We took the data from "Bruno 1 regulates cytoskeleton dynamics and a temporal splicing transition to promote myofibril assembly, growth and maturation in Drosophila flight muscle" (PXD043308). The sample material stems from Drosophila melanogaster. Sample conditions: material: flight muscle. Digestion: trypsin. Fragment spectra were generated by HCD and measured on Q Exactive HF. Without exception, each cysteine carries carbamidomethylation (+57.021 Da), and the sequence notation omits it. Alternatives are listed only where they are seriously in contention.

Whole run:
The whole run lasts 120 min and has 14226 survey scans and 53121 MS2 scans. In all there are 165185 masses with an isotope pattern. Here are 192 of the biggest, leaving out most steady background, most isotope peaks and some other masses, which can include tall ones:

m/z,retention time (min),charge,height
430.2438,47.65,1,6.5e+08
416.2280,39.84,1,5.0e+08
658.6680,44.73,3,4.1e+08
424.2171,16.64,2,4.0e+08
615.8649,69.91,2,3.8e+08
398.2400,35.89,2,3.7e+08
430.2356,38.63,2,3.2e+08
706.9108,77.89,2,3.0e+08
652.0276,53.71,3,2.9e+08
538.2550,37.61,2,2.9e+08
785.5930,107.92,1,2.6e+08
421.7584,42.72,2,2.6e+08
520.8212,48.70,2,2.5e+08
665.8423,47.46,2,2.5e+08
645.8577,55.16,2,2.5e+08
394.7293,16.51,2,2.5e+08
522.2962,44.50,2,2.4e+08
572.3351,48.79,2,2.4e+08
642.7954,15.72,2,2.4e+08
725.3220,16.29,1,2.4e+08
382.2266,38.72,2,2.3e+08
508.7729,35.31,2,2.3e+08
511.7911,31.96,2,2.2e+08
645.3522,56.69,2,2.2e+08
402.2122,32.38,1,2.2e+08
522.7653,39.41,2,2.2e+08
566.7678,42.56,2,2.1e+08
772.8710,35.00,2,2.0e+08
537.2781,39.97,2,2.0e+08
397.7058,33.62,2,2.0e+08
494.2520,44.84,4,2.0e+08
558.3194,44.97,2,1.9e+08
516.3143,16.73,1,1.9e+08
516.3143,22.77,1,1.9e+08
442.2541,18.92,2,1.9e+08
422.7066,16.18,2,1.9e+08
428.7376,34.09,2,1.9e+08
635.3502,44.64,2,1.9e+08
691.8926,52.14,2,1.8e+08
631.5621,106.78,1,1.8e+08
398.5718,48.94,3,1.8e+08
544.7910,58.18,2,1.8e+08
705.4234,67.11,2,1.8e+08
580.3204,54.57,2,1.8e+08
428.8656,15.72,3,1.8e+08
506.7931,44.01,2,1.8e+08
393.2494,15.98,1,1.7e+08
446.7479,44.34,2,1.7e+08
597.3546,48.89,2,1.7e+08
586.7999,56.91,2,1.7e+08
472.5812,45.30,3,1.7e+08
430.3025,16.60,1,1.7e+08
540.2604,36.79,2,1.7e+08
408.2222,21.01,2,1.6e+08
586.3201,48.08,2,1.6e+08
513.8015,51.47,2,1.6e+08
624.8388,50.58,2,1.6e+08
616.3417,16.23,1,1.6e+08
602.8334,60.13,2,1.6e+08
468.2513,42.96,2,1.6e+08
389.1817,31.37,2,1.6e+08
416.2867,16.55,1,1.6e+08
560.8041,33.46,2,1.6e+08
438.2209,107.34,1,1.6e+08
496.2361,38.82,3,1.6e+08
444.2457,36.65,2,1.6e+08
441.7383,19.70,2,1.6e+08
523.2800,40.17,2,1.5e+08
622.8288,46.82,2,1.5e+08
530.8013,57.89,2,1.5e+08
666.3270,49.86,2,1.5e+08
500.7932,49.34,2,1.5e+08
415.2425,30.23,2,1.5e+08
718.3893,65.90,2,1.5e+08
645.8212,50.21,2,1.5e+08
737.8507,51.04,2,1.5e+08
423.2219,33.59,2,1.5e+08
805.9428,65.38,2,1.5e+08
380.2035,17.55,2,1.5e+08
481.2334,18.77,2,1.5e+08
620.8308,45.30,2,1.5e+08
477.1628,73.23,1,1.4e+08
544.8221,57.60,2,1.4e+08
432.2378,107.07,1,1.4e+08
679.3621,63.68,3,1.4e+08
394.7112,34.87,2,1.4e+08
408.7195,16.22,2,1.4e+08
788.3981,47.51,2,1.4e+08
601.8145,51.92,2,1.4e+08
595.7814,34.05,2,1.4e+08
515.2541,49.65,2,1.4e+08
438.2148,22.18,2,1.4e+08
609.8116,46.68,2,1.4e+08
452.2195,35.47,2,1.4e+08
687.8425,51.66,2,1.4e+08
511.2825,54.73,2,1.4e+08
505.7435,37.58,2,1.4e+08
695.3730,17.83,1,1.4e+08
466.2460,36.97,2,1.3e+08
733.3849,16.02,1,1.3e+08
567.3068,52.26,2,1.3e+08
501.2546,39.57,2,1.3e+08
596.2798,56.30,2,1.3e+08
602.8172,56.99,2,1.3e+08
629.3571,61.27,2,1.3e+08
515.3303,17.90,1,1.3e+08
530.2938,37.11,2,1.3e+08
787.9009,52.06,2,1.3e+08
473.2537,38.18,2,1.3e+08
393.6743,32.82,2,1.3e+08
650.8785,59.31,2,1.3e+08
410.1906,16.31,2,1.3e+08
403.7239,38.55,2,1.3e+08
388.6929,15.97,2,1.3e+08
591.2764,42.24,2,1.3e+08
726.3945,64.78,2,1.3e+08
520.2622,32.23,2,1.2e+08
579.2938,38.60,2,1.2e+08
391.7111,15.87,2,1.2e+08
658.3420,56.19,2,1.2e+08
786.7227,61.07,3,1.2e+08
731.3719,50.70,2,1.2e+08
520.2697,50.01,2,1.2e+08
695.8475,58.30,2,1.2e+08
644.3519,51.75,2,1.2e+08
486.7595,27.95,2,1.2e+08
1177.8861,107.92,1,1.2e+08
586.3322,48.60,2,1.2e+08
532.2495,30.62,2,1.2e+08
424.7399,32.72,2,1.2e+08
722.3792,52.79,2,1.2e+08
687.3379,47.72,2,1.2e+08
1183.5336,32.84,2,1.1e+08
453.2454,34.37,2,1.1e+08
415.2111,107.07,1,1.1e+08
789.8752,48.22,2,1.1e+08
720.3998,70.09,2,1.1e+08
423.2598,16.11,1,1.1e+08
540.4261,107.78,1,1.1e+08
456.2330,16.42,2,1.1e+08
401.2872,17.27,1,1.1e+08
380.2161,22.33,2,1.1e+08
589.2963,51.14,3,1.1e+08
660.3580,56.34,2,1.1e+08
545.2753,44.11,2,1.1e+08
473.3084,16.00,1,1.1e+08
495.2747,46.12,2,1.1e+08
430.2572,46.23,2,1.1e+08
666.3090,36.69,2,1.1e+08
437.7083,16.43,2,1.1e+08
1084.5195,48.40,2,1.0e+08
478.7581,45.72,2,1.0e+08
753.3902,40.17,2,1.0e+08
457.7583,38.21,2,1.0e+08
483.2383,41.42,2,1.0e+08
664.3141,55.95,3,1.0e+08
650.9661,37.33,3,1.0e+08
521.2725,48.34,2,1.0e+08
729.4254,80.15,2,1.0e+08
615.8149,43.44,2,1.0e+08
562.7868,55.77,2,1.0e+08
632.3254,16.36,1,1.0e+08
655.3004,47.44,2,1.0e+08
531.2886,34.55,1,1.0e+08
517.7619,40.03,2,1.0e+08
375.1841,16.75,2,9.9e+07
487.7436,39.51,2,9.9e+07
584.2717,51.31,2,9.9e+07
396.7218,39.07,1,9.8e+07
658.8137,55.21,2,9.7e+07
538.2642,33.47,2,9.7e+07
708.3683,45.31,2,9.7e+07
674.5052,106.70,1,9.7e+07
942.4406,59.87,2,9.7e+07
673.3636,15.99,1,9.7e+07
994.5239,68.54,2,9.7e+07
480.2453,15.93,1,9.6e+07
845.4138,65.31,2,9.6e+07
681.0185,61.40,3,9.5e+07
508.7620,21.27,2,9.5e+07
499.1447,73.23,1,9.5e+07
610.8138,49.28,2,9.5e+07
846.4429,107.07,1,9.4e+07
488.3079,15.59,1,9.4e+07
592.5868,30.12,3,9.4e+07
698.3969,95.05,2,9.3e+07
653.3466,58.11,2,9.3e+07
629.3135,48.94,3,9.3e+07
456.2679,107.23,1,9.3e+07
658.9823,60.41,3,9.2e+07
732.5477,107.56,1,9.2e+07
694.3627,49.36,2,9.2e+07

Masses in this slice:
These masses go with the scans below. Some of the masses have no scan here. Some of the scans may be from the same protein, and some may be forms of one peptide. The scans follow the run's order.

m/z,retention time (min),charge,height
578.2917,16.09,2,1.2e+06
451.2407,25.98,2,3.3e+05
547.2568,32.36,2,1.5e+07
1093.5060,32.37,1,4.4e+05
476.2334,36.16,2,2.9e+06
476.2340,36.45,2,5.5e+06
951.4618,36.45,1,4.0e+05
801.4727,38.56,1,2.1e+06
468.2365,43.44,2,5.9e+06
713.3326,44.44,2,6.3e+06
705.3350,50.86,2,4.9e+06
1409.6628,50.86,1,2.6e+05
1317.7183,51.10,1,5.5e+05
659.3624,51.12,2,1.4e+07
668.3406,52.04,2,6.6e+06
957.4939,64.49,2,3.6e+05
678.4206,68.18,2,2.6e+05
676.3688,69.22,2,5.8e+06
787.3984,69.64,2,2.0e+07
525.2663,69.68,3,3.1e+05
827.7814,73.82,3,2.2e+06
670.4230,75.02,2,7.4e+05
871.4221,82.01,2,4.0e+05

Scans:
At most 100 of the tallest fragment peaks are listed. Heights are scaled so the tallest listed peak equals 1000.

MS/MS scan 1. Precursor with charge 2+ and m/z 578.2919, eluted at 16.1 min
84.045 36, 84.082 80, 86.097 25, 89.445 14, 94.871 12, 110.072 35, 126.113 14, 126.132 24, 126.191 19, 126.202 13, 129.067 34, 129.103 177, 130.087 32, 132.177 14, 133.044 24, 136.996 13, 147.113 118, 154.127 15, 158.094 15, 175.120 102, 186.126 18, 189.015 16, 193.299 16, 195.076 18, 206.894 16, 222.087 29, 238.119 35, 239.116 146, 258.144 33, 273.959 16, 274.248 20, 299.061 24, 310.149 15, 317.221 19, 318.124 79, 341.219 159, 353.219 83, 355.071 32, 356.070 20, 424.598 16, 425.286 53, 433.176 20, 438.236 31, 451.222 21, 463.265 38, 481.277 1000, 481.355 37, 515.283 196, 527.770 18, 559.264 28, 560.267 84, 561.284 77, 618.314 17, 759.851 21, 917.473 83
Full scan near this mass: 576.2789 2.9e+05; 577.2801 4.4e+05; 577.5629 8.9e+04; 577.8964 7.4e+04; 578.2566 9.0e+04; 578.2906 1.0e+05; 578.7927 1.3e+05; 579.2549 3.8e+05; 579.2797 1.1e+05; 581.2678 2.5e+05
Matches:
* THAEVQGSAQK [80%]
Explained peaks: 84.045: imm(E-H2O), 84.082: imm(K-NH3), 110.072: imm(H), 129.103: y(1)-H2O, 130.087: y(1)-NH3, 147.113: y(1), 239.116: b(2), 258.144: y(2)-NH3, 310.149: b(3), 527.770: y(10)²⁺, 618.314: y(6), 917.473: y(9)

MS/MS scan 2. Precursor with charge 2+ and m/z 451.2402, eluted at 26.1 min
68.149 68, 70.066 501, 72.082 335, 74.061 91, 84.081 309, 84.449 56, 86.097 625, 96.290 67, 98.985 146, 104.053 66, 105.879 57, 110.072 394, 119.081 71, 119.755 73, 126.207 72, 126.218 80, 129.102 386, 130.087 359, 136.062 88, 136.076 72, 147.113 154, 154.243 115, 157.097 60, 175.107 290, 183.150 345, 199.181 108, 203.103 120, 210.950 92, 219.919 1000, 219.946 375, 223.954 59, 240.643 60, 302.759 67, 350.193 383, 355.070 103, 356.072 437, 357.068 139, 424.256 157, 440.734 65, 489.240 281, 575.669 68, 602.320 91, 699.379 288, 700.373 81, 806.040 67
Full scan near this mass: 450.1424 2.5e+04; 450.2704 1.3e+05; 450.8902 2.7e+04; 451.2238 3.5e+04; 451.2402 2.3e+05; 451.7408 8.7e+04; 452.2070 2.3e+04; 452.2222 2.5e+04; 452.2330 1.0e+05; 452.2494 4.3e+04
Matches:
* TTPINEAR [45%]
Explained peaks: 70.066: imm(P), 74.061: a(1), 86.097: imm(L/I), 175.107: a(2), 203.103: b(2), 350.193: y(6)²⁺, 489.240: y(4), 602.320: y(5), 699.379: y(6)

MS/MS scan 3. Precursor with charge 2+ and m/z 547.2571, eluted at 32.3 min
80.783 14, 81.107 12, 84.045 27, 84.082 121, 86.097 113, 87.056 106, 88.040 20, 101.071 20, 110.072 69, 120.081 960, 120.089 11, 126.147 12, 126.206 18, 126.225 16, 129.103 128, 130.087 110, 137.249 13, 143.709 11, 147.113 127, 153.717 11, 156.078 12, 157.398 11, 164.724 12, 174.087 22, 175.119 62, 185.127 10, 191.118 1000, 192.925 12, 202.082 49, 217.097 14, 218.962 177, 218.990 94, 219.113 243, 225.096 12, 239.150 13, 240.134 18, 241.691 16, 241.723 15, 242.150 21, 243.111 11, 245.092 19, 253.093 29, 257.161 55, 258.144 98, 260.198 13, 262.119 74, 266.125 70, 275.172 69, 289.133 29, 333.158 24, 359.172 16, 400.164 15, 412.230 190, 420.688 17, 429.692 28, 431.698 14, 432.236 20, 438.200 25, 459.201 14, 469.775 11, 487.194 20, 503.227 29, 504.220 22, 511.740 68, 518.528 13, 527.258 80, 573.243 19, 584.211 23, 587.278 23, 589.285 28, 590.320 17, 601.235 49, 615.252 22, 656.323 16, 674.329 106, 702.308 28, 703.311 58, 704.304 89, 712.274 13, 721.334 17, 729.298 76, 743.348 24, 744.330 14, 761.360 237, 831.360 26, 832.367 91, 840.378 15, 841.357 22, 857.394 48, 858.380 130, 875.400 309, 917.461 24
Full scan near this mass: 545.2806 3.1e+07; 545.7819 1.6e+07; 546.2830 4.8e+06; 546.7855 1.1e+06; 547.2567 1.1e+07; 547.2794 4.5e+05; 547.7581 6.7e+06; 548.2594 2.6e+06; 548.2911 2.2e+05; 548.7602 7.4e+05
Matches:
* AFNSFDHQK [99%]
Explained peaks: 84.045: imm(Q-NH3), 84.082: imm(K-NH3), 87.056: imm(N), 88.040: imm(D), 101.071: imm(Q), 110.072: imm(H), 120.081: imm(F), 129.103: y(1)-H2O, 130.087: y(1)-NH3, 147.113: y(1), 174.087: int(NS-CO), 191.118: a(2), 202.082: int(NS), 219.113: b(2), 225.096: int(DH-CO), 253.093: int(DH), 257.161: y(2)-H2O, 258.144: y(2)-NH3, 262.119: int(FN), 266.125: int(HQ), 275.172: y(2), 333.158: b(3), 400.164: int(FDH), 412.230: y(3), 429.692: y(7)-NH3²⁺, 438.200: y(7)²⁺, 487.194: int(SFDH), 503.227: y(8)-NH3²⁺, 511.740: y(8)²⁺, 527.258: y(4), 656.323: y(5)-H2O, 674.329: y(5), 743.348: y(6)-H2O, 744.330: y(6)-NH3, 761.360: y(6), 857.394: y(7)-H2O, 858.380: y(7)-NH3, 875.400: y(7)

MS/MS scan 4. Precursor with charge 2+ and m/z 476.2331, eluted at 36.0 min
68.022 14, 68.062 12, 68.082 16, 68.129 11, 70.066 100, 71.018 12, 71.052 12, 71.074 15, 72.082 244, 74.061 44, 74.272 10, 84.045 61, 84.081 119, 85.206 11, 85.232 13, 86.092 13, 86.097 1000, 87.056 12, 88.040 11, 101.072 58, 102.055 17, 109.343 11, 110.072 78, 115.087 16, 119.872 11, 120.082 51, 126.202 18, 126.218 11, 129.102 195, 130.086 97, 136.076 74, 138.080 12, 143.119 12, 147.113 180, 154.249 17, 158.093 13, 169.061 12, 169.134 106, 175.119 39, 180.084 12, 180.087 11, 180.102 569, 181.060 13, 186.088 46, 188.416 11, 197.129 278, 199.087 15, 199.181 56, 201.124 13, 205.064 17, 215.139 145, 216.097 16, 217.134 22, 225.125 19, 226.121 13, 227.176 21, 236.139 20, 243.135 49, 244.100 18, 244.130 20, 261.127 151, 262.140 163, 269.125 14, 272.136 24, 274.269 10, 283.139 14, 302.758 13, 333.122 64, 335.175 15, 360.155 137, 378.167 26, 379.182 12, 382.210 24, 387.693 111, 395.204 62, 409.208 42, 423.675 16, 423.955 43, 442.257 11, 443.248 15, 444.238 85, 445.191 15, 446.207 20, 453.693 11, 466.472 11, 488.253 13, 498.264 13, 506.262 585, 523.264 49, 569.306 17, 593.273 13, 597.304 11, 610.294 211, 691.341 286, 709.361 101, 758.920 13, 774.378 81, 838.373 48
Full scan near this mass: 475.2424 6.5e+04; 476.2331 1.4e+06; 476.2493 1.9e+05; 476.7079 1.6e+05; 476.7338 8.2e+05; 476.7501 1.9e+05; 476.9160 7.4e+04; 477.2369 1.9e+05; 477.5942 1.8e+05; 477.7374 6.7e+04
Matches:
* LM(ox)GQPFDK [99%]
Explained peaks: 70.066: imm(P), 84.045: imm(Q-NH3), 84.081: imm(K-NH3), 86.097: imm(L/I), 88.040: imm(D), 101.072: imm(Q), 120.082: imm(F), 129.102: y(1)-H2O, 130.086: y(1)-NH3, 147.113: y(1), 158.093: int(GQ-CO), 186.088: int(GQ), 197.129: b(2)-CH4SO, 205.064: int(M(ox)G), 244.130: y(2)-H2O, 261.127: b(2), 262.140: y(2), 283.139: int(GQP), 333.122: int(M(ox)GQ), 360.155: int(PFD), 382.210: b(4)-CH4SO, 409.208: y(3), 444.238: parent-CH4SO²⁺, 446.207: b(4), 488.253: y(4)-H2O, 506.262: y(4), 691.341: y(6), 774.378: y(7)-CH4SO, 838.373: y(7)

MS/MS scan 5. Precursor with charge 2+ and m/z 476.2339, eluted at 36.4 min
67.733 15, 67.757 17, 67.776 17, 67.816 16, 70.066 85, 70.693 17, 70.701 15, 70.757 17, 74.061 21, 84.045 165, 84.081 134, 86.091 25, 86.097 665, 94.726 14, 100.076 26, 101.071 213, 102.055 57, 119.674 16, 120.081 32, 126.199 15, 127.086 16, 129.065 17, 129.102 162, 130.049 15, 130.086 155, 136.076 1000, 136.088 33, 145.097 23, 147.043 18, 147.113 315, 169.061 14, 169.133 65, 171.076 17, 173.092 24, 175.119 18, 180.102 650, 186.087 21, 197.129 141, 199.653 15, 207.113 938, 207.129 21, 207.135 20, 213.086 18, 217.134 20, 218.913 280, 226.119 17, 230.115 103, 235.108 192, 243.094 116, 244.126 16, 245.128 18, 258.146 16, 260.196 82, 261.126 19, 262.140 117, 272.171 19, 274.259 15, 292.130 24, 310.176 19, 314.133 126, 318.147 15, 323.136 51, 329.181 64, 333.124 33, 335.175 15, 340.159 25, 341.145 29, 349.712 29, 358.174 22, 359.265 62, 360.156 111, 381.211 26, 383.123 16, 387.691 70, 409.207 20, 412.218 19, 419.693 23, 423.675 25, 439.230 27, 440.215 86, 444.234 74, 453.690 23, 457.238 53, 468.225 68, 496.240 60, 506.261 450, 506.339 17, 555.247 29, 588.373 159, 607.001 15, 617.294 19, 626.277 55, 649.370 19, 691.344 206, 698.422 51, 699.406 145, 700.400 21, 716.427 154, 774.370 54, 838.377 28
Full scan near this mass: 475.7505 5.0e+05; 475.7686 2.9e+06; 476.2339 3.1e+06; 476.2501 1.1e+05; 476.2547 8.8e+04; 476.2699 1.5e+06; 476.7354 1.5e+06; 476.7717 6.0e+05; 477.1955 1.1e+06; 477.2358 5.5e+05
Same precursor as scan 4 and at about the same time. Shared peaks include scan 4's b(2), y(1), y(2), y(3), y(4), y(6) and y(7).
Matches:
* LM(ox)GQPFDK [99%]
Explained peaks: 70.066: imm(P), 84.045: imm(Q-NH3), 84.081: imm(K-NH3), 86.097: imm(L/I), 101.071: imm(Q), 120.081: imm(F), 129.102: y(1)-H2O, 130.086: y(1)-NH3, 147.113: y(1), 197.129: b(2)-CH4SO, 244.126: y(2)-H2O, 261.126: b(2), 262.140: y(2), 318.147: b(3), 333.124: int(M(ox)GQ), 360.156: int(PFD), 387.691: y(7)-CH4SO²⁺, 409.207: y(3), 419.693: y(7)²⁺, 444.234: parent-CH4SO²⁺, 506.261: y(4), 617.294: y(5)-NH3, 691.344: y(6), 838.377: y(7)

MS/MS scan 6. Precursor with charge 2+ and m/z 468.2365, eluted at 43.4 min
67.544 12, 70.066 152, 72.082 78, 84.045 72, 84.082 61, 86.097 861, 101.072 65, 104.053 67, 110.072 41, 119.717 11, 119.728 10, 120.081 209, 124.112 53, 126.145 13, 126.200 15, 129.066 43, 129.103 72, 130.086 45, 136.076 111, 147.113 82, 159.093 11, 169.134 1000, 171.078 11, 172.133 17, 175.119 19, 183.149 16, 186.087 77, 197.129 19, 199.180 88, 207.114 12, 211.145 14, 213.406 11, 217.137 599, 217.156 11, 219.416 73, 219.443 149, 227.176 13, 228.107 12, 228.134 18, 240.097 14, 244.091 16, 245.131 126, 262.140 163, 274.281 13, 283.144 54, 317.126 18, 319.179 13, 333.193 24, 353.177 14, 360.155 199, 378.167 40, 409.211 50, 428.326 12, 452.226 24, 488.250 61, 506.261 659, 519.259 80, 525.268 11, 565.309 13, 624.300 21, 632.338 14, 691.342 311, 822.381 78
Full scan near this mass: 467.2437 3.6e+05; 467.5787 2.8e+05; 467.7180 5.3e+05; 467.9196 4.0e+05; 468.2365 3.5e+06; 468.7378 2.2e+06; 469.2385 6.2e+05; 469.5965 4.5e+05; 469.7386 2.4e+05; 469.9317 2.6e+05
Compared with scan 4, the neutral mass is about 15.99 Da lighter. The peaks in common include that scan's y(1), y(2), y(3), y(4) and y(6). Shifted by that mass: scan 4's b(2) to 245.131, y(7) to 822.381.
Matches:
* LMGQPFDK [99%]
Explained peaks: 70.066: imm(P), 84.045: imm(Q-NH3), 84.082: imm(K-NH3), 86.097: imm(L/I), 101.072: imm(Q), 104.053: imm(M), 120.081: imm(F), 129.103: y(1)-H2O, 130.086: y(1)-NH3, 147.113: y(1), 186.087: int(GQ), 217.137: a(2), 245.131: b(2), 262.140: y(2), 317.126: int(MGQ), 360.155: int(PFD), 409.211: y(3), 488.250: y(4)-H2O, 506.261: y(4), 691.342: y(6), 822.381: y(7)

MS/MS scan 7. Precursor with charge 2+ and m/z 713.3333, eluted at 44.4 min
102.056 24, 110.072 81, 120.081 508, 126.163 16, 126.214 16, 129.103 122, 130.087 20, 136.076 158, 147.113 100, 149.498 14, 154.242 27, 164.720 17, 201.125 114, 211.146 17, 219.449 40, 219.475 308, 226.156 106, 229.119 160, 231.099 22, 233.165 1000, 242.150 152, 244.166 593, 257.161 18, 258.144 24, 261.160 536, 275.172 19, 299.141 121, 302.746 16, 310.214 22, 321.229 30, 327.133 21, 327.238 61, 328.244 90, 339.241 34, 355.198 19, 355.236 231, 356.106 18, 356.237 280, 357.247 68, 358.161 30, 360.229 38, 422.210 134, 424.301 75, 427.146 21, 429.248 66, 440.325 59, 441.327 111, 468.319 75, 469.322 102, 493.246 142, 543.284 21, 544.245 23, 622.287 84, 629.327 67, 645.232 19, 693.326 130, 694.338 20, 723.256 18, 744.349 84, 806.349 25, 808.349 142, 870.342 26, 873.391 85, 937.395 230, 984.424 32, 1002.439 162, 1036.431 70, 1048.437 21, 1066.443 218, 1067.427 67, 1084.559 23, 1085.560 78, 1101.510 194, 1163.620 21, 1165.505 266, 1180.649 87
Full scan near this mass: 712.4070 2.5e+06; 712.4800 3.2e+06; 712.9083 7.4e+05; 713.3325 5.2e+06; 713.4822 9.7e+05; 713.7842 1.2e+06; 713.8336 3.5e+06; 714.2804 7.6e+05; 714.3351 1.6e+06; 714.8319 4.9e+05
Matches:
* FIVEEDAEAM(ox)QK [99%]
Explained peaks: 102.056: imm(E), 120.081: imm(F), 129.103: y(1)-H2O, 130.087: y(1)-NH3, 147.113: y(1), 201.125: int(VE-CO), 229.119: int(VE), 233.165: a(2), 257.161: y(2)-H2O, 258.144: y(2)-NH3, 261.160: b(2), 275.172: y(2), 358.161: int(VEE), 360.229: b(3), 422.210: y(3), 429.248: y(4)-CH4SO, 493.246: y(4), 622.287: y(5), 629.327: y(6)-CH4SO, 693.326: y(6), 744.349: y(7)-CH4SO, 808.349: y(7), 873.391: y(8)-CH4SO, 937.395: y(8), 1002.439: y(9)-CH4SO, 1048.437: y(9)-H2O, 1066.443: y(9), 1101.510: y(10)-CH4SO, 1165.505: y(10)

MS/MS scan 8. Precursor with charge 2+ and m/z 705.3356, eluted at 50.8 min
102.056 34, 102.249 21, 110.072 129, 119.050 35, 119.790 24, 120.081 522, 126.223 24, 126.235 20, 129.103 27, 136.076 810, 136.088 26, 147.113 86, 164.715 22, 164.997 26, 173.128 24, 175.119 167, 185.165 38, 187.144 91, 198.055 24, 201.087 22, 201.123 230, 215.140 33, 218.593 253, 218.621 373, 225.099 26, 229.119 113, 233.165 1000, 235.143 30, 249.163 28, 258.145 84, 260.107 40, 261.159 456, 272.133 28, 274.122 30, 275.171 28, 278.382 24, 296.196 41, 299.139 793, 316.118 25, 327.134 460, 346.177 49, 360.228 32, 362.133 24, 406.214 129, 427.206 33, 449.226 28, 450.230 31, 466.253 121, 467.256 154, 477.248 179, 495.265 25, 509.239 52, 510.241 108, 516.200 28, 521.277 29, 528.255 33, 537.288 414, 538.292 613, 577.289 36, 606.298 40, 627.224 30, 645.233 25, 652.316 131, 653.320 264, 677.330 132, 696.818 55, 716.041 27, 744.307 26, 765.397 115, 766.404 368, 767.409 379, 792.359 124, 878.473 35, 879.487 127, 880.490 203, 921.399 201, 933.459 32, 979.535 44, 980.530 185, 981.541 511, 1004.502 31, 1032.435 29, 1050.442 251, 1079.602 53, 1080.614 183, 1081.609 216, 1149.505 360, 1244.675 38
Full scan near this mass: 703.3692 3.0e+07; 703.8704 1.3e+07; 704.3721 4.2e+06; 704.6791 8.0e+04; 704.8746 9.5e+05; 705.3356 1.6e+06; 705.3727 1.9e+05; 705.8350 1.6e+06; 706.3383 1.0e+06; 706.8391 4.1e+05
Compared with scan 7, this peptide measures about 16.00 Da lighter. Shared peaks include that scan's b(2), b(3), y(1) and y(2). Shifted by that mass: that scan's y(3) to 406.214, y(4) to 477.248, y(5) to 606.298, y(6) to 677.330, y(7) to 792.359.
Matches:
* FIVEEDAEAMQK [99%]
Explained peaks: 102.056: imm(E), 120.081: imm(F), 129.103: y(1)-H2O, 147.113: y(1), 233.165: a(2), 258.145: y(2)-NH3, 261.159: b(2), 275.171: y(2), 360.228: b(3), 406.214: y(3), 477.248: y(4), 606.298: y(5), 677.330: y(6), 696.818: parent-NH3²⁺, 792.359: y(7), 921.399: y(8), 1032.435: y(9)-H2O, 1050.442: y(9), 1149.505: y(10)

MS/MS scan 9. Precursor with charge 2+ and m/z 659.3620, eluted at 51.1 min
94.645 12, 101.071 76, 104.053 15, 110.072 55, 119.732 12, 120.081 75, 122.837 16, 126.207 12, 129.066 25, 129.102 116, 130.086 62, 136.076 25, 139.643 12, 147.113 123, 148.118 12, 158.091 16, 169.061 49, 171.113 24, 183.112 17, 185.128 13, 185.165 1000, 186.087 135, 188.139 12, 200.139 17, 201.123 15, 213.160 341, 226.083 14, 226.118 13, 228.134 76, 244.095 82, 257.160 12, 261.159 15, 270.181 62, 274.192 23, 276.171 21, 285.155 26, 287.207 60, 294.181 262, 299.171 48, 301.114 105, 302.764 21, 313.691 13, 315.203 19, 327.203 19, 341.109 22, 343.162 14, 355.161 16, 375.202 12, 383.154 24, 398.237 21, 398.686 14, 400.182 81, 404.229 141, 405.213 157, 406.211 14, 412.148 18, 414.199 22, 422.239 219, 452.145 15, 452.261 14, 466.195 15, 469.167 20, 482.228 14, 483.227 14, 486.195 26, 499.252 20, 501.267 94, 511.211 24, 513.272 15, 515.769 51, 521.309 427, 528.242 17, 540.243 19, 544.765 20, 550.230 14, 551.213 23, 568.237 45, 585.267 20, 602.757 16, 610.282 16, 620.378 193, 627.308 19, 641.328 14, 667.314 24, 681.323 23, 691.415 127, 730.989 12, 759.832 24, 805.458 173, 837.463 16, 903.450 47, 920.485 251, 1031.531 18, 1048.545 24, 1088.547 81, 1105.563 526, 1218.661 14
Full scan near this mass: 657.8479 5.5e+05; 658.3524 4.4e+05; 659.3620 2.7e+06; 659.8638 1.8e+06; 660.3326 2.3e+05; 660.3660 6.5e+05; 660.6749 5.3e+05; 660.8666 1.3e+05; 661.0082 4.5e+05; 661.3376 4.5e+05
Matches:
* VLGQDNAVVQFK [99%]
Explained peaks: 101.071: imm(Q), 120.081: imm(F), 129.102: y(1)-H2O, 130.086: y(1)-NH3, 147.113: y(1), 158.091: int(GQ-CO), 171.113: int(LG), 185.165: a(2), 186.087: int(GQ), 200.139: int(VQ-CO), 213.160: b(2), 228.134: int(VQ), 244.095: int(QD), 270.181: b(3), 276.171: y(2)-H2O, 285.155: int(NAV), 294.181: y(2), 299.171: int(LGQ), 301.114: int(GQD), 327.203: int(VVQ), 375.202: int(VQF), 398.237: b(4), 400.182: int(DNAV), 404.229: y(3)-H2O, 405.213: y(3)-NH3, 414.199: int(LGQD), 422.239: y(3), 513.272: b(5), 515.769: y(9)-H2O²⁺, 521.309: y(4), 610.282: b(6)-NH3, 620.378: y(5), 627.308: b(6), 681.323: b(7)-NH3, 691.415: y(6), 805.458: y(7), 903.450: y(8)-NH3, 920.485: y(8), 1048.545: y(9), 1088.547: y(10)-NH3, 1105.563: y(10)

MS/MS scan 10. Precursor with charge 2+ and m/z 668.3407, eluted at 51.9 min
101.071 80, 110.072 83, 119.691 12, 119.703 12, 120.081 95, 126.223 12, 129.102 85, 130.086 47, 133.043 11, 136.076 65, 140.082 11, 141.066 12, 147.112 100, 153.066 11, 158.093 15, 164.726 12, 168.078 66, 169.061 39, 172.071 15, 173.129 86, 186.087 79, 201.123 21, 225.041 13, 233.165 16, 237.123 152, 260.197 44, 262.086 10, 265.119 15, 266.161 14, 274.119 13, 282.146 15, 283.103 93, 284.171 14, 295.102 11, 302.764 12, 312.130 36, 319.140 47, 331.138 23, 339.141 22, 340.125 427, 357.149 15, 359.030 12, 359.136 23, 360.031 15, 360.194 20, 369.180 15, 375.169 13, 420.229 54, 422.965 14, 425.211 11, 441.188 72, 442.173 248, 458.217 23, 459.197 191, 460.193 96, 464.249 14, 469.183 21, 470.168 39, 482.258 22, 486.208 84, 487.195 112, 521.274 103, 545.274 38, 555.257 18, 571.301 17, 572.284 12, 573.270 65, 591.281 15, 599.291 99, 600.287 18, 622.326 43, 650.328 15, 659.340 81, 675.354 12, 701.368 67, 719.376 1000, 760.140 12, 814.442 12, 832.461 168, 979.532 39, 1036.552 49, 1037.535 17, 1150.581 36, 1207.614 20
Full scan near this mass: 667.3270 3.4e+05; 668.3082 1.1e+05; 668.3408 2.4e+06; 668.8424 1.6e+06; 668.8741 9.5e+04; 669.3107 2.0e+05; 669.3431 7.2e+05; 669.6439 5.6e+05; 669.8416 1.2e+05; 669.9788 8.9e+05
Matches:
* QGNGFIPTTCLK [99%]
Explained peaks: 101.071: a(1), 120.081: imm(F), 129.102: y(1)-H2O, 130.086: y(1)-NH3, 133.043: imm(C(cam)), 147.112: y(1), 158.093: a(2), 168.078: b(2)-H2O, 169.061: b(2)-NH3, 172.071: int(GN), 186.087: b(2), 260.197: y(2), 262.086: int(TC), 283.103: b(3)-NH3, 319.140: int(NGF), 339.141: b(4)-H2O, 340.125: b(4)-NH3, 357.149: b(4), 360.194: y(6)²⁺, 375.169: int(TCL), 420.229: y(3), 486.208: b(5)-H2O, 487.195: b(5)-NH3, 521.274: y(4), 573.270: int(PTTCL), 599.291: b(6)-H2O, 600.287: b(6)-NH3, 622.326: y(5), 659.340: parent-H2O²⁺, 701.368: y(6)-H2O, 719.376: y(6), 814.442: y(7)-H2O, 832.461: y(7), 979.532: y(8), 1036.552: y(9), 1150.581: y(10), 1207.614: y(11)

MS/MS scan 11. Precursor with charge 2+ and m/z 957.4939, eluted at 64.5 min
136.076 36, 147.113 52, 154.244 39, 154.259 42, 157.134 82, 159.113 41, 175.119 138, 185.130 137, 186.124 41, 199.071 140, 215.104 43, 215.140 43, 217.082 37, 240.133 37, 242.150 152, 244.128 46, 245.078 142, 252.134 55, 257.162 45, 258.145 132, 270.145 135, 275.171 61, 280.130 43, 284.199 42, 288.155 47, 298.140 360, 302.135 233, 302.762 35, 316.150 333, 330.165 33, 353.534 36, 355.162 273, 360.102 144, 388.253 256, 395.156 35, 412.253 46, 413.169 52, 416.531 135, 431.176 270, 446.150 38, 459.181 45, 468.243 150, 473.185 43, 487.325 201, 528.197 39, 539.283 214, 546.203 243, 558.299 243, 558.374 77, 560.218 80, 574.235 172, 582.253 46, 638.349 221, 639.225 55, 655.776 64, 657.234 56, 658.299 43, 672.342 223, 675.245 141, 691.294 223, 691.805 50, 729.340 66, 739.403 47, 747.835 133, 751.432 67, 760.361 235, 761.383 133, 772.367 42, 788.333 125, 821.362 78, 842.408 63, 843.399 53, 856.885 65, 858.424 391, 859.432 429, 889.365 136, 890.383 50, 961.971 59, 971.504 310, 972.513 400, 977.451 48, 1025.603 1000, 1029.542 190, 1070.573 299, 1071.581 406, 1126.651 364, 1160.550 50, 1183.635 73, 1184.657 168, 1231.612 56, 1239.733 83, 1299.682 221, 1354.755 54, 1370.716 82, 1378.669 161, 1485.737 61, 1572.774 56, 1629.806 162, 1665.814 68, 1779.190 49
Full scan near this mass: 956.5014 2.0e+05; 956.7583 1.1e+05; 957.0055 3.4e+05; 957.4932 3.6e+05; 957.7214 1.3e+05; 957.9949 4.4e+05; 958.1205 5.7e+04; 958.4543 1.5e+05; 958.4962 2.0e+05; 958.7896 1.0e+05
Matches:
* (ac)-SSVDEDLTPEQIAVLQK [99%]
Explained peaks: 147.113: y(1), 199.071: b(2)-H2O, 217.082: b(2), 257.162: y(2)-H2O, 258.145: y(2)-NH3, 275.171: y(2), 284.199: int(IAV), 288.155: a(3), 298.140: b(3)-H2O, 302.135: int(SVD), 316.150: b(3), 330.165: int(DLT), 355.162: int(PEQ), 360.102: int(DED), 388.253: y(3), 412.253: int(QIAV), 413.169: b(4)-H2O, 431.176: b(4), 468.243: int(PEQI), 473.185: int(DEDL), 487.325: y(4), 539.283: int(PEQIA), 560.218: b(5), 638.349: int(PEQIAV), 657.234: b(6)-H2O, 675.245: b(6), 788.333: b(7), 889.365: b(8), 1025.603: y(9), 1126.651: y(10), 1239.733: y(11), 1354.755: y(12)

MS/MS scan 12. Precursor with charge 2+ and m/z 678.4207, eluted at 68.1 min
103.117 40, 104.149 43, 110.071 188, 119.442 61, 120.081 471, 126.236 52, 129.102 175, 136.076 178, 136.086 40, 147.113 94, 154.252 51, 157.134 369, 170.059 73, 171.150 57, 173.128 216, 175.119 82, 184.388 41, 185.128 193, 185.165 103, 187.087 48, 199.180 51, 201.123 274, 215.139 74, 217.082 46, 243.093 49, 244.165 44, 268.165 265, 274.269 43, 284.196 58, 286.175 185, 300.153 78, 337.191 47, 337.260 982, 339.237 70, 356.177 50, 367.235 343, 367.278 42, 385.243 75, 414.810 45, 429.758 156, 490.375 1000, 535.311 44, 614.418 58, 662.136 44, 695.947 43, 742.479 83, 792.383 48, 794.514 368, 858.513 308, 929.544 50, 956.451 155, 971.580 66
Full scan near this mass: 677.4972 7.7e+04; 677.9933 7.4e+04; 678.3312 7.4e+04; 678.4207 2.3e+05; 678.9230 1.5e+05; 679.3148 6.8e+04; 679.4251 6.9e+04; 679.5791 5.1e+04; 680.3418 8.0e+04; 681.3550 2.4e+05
Matches:
* AITVIPM(ox)AIGILK [99%]
Explained peaks: 129.102: y(1)-H2O, 147.113: y(1), 157.134: a(2), 185.128: b(2), 268.165: b(3)-H2O, 284.196: int(IGI), 286.175: b(3), 367.235: b(4)-H2O, 385.243: b(4), 429.758: y(8)²⁺, 614.418: y(6), 794.514: y(8)-CH4SO, 858.513: y(8), 971.580: y(9)

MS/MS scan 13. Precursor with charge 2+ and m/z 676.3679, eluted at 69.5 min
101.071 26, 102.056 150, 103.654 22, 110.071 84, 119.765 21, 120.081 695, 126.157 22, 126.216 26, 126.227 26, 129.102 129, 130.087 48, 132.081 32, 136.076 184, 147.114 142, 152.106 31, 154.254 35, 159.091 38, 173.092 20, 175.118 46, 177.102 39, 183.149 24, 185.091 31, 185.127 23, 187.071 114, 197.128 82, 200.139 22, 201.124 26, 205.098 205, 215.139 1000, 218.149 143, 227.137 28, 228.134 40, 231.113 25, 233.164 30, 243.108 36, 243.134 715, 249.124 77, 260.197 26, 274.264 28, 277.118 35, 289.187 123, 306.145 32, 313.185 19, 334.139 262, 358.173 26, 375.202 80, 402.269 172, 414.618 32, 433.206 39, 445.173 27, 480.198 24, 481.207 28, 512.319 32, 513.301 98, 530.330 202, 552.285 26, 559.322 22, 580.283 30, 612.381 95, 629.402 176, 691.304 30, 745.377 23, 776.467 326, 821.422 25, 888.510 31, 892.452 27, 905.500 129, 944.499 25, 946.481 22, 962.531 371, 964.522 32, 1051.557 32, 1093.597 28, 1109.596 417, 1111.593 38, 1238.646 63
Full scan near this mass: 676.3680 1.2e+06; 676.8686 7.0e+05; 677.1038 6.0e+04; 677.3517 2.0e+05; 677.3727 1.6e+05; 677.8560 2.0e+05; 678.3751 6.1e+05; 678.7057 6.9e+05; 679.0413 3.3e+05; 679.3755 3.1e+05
Matches:
* LEFGEFVQLAAK [99%]
Explained peaks: 101.071: imm(Q), 102.056: imm(E), 120.081: imm(F), 129.102: y(1)-H2O, 130.087: y(1)-NH3, 147.114: y(1), 177.102: int(FG-CO), 185.127: int(LA), 187.071: int(GE), 200.139: y(2)-H2O, 201.124: y(2)-NH3, 205.098: int(FG), 215.139: a(2), 218.149: y(2), 228.134: int(VQ), 243.134: b(2), 249.124: int(EF-CO), 277.118: int(EF), 289.187: y(3), 313.185: int(QLA), 334.139: int(EFG), 375.202: int(FVQ), 402.269: y(4), 433.206: int(GEFV), 481.207: int(FGEF), 513.301: y(5)-NH3, 530.330: y(5), 612.381: y(6)-NH3, 629.402: y(6), 776.467: y(7), 905.500: y(8), 962.531: y(9), 1109.596: y(10), 1238.646: y(11)

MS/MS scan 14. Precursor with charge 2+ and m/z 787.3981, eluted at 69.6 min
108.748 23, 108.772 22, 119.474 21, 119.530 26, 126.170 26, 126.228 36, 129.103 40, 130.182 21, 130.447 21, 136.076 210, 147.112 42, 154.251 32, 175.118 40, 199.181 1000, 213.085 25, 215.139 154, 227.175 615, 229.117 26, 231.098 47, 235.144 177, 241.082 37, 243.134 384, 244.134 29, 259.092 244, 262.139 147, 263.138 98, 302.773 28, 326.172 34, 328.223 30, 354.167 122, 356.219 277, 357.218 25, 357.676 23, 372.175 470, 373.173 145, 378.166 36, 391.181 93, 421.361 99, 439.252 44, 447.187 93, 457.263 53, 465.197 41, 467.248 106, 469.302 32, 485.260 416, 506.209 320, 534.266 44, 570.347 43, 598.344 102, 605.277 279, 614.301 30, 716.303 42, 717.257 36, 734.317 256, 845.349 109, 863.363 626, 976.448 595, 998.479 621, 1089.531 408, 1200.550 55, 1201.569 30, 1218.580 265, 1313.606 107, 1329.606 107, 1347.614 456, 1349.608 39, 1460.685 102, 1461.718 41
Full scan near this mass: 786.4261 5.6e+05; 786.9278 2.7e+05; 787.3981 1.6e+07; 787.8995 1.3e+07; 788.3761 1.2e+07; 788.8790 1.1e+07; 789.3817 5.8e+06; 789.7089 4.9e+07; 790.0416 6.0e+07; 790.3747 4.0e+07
Matches:
* ILEELIEEVDEDK [99%]
Explained peaks: 129.103: y(1)-H2O, 147.112: y(1), 199.181: a(2), 215.139: int(LE-CO), 227.175: b(2), 229.117: int(EV), 231.098: int(EE-CO), 241.082: int(EE-H2O), 243.134: int(LE), 259.092: int(EE), 262.139: y(2), 328.223: a(3), 354.167: int(LEE-H2O), 356.219: b(3), 372.175: int(LEE), 373.173: y(3)-H2O, 391.181: y(3), 457.263: a(4), 467.248: b(4)-H2O, 485.260: b(4), 506.209: y(4), 570.347: a(5), 598.344: b(5), 605.277: y(5), 716.303: y(6)-H2O, 734.317: y(6), 845.349: y(7)-H2O, 863.363: y(7), 976.448: y(8), 1089.531: y(9), 1200.550: y(10)-H2O, 1218.580: y(10), 1329.606: y(11)-H2O, 1347.614: y(11), 1460.685: y(12)
Probable co-eluting peptide: YVDSLPFGYPFDR/2 at m/z 788.38, with 175.118: y(1), 263.138: b(2), 378.166: b(3), 465.197: b(4), 534.266: y(4), 1313.606: y(11)

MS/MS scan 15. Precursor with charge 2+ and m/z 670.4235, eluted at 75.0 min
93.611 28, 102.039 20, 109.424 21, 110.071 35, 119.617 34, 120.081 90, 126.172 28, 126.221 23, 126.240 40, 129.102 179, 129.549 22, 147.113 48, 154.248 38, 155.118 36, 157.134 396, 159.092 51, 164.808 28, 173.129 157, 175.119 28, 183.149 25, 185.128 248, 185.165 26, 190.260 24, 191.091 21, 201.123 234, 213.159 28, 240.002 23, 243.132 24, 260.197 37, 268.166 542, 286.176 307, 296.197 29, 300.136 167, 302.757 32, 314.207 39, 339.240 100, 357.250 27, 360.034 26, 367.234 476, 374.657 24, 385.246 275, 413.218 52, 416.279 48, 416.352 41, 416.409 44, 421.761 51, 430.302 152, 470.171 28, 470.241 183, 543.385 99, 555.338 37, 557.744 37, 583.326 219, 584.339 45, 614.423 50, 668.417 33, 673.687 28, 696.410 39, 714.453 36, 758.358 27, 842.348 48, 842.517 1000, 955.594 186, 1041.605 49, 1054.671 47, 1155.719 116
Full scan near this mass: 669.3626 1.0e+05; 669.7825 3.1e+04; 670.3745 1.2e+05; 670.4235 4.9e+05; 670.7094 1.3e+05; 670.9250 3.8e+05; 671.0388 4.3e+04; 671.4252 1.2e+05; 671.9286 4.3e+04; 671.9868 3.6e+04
Against scan 12, the neutral mass is about 15.99 Da lighter. Shared peaks include that scan's b(2), b(3), b(4), y(1) and y(6). Shifted by that mass, divided by the ion's charge: scan 12's y(8) to 842.517, y(8)²⁺ to 421.761, y(9) to 955.594.
Matches:
* AITVIPMAIGILK [99%]
Explained peaks: 129.102: y(1)-H2O, 147.113: y(1), 157.134: a(2), 173.129: int(TV-CO), 185.128: b(2), 185.165: int(VI-CO), 201.123: int(TV), 213.159: int(VI), 260.197: y(2), 268.166: b(3)-H2O, 286.176: b(3), 296.197: int(ITV-H2O), 300.136: int(PMA), 314.207: int(ITV), 357.250: a(4), 367.234: b(4)-H2O, 385.246: b(4), 413.218: int(IPMA), 421.761: y(8)²⁺, 430.302: y(4), 470.241: int(PMAIG), 543.385: y(5), 583.326: int(PMAIGI), 614.423: y(6), 842.517: y(8), 955.594: y(9), 1054.671: y(10), 1155.719: y(11)

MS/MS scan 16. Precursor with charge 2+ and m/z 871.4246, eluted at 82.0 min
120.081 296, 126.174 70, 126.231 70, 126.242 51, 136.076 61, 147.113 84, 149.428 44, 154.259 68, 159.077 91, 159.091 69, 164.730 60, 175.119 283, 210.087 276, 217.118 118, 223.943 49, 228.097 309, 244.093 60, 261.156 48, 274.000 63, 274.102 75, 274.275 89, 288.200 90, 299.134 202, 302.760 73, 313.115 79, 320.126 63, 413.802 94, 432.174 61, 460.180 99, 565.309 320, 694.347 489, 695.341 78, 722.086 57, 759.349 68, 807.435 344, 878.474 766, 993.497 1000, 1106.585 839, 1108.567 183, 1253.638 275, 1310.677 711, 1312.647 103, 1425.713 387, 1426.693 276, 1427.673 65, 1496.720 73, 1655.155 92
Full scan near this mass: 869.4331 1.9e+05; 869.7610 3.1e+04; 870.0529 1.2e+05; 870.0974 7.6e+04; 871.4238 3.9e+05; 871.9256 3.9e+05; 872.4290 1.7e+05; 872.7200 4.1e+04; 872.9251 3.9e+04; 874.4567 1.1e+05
Matches:
* ASSADGFLDAIENYIR [99%]
Explained peaks: 120.081: imm(F), 136.076: imm(Y), 159.077: b(2), 175.119: y(1), 228.097: b(3)-H2O, 244.093: int(EN), 274.102: int(SAD), 288.200: y(2), 299.134: b(4)-H2O, 320.126: int(DGF), 432.174: b(5), 565.309: y(4), 694.347: y(5), 807.435: y(6), 878.474: y(7), 993.497: y(8), 1106.585: y(9), 1253.638: y(10), 1310.677: y(11), 1425.713: y(12), 1496.720: y(13)

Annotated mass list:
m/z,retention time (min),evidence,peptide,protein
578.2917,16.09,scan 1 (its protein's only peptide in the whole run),THAEVQGSAQK (uncertain),"cin, if the peptide is right (rests on one peptide)"
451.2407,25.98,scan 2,TTPINEAR (only a guess),"Osi19, if the peptide is right"
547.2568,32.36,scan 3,AFNSFDHQK,TpnC73F (or a close relative)
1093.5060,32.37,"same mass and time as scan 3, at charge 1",AFNSFDHQK,TpnC73F (or a close relative)
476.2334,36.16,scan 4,LM(ox)GQPFDK,TpnC73F
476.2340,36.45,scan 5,LM(ox)GQPFDK,TpnC73F
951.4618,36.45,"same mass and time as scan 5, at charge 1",LM(ox)GQPFDK,TpnC73F
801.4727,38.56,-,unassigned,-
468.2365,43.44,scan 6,LMGQPFDK,TpnC73F
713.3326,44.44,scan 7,FIVEEDAEAM(ox)QK,TpnC73F
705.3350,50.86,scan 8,FIVEEDAEAMQK,TpnC73F
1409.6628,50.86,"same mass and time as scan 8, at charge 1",FIVEEDAEAMQK,TpnC73F
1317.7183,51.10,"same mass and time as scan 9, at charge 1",VLGQDNAVVQFK,Sumo
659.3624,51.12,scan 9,VLGQDNAVVQFK,Sumo
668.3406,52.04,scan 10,QGNGFIPTTCLK,TpnC73F
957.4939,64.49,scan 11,(ac)-SSVDEDLTPEQIAVLQK,TpnC73F
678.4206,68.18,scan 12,AITVIPM(ox)AIGILK,Osi19
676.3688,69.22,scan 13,LEFGEFVQLAAK,TpnC73F
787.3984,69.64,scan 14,ILEELIEEVDEDK,TpnC73F
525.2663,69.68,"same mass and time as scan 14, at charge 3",ILEELIEEVDEDK,TpnC73F
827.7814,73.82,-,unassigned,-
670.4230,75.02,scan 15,AITVIPMAIGILK,Osi19
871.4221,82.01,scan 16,ASSADGFLDAIENYIR,Osi19

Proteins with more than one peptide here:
- Scans 3, 4, 5, 6, 7, 8, 10, 11, 13 and 14: 7 peptides of Troponin C, isoform 3 (TpnC73F, P47949). These scans cover residues 2-27, 42-49, 51-63, 67-90 and 102-113 of its 155 residues. 1 of the peptides could also come from a close relative.
- Scans 12, 15 and 16: 2 peptides of Osiris 19, isoform A (Osi19, Q9VI06). These scans cover residues 88-103 and 180-192 of its 266 residues. Scan 2 may belong here too.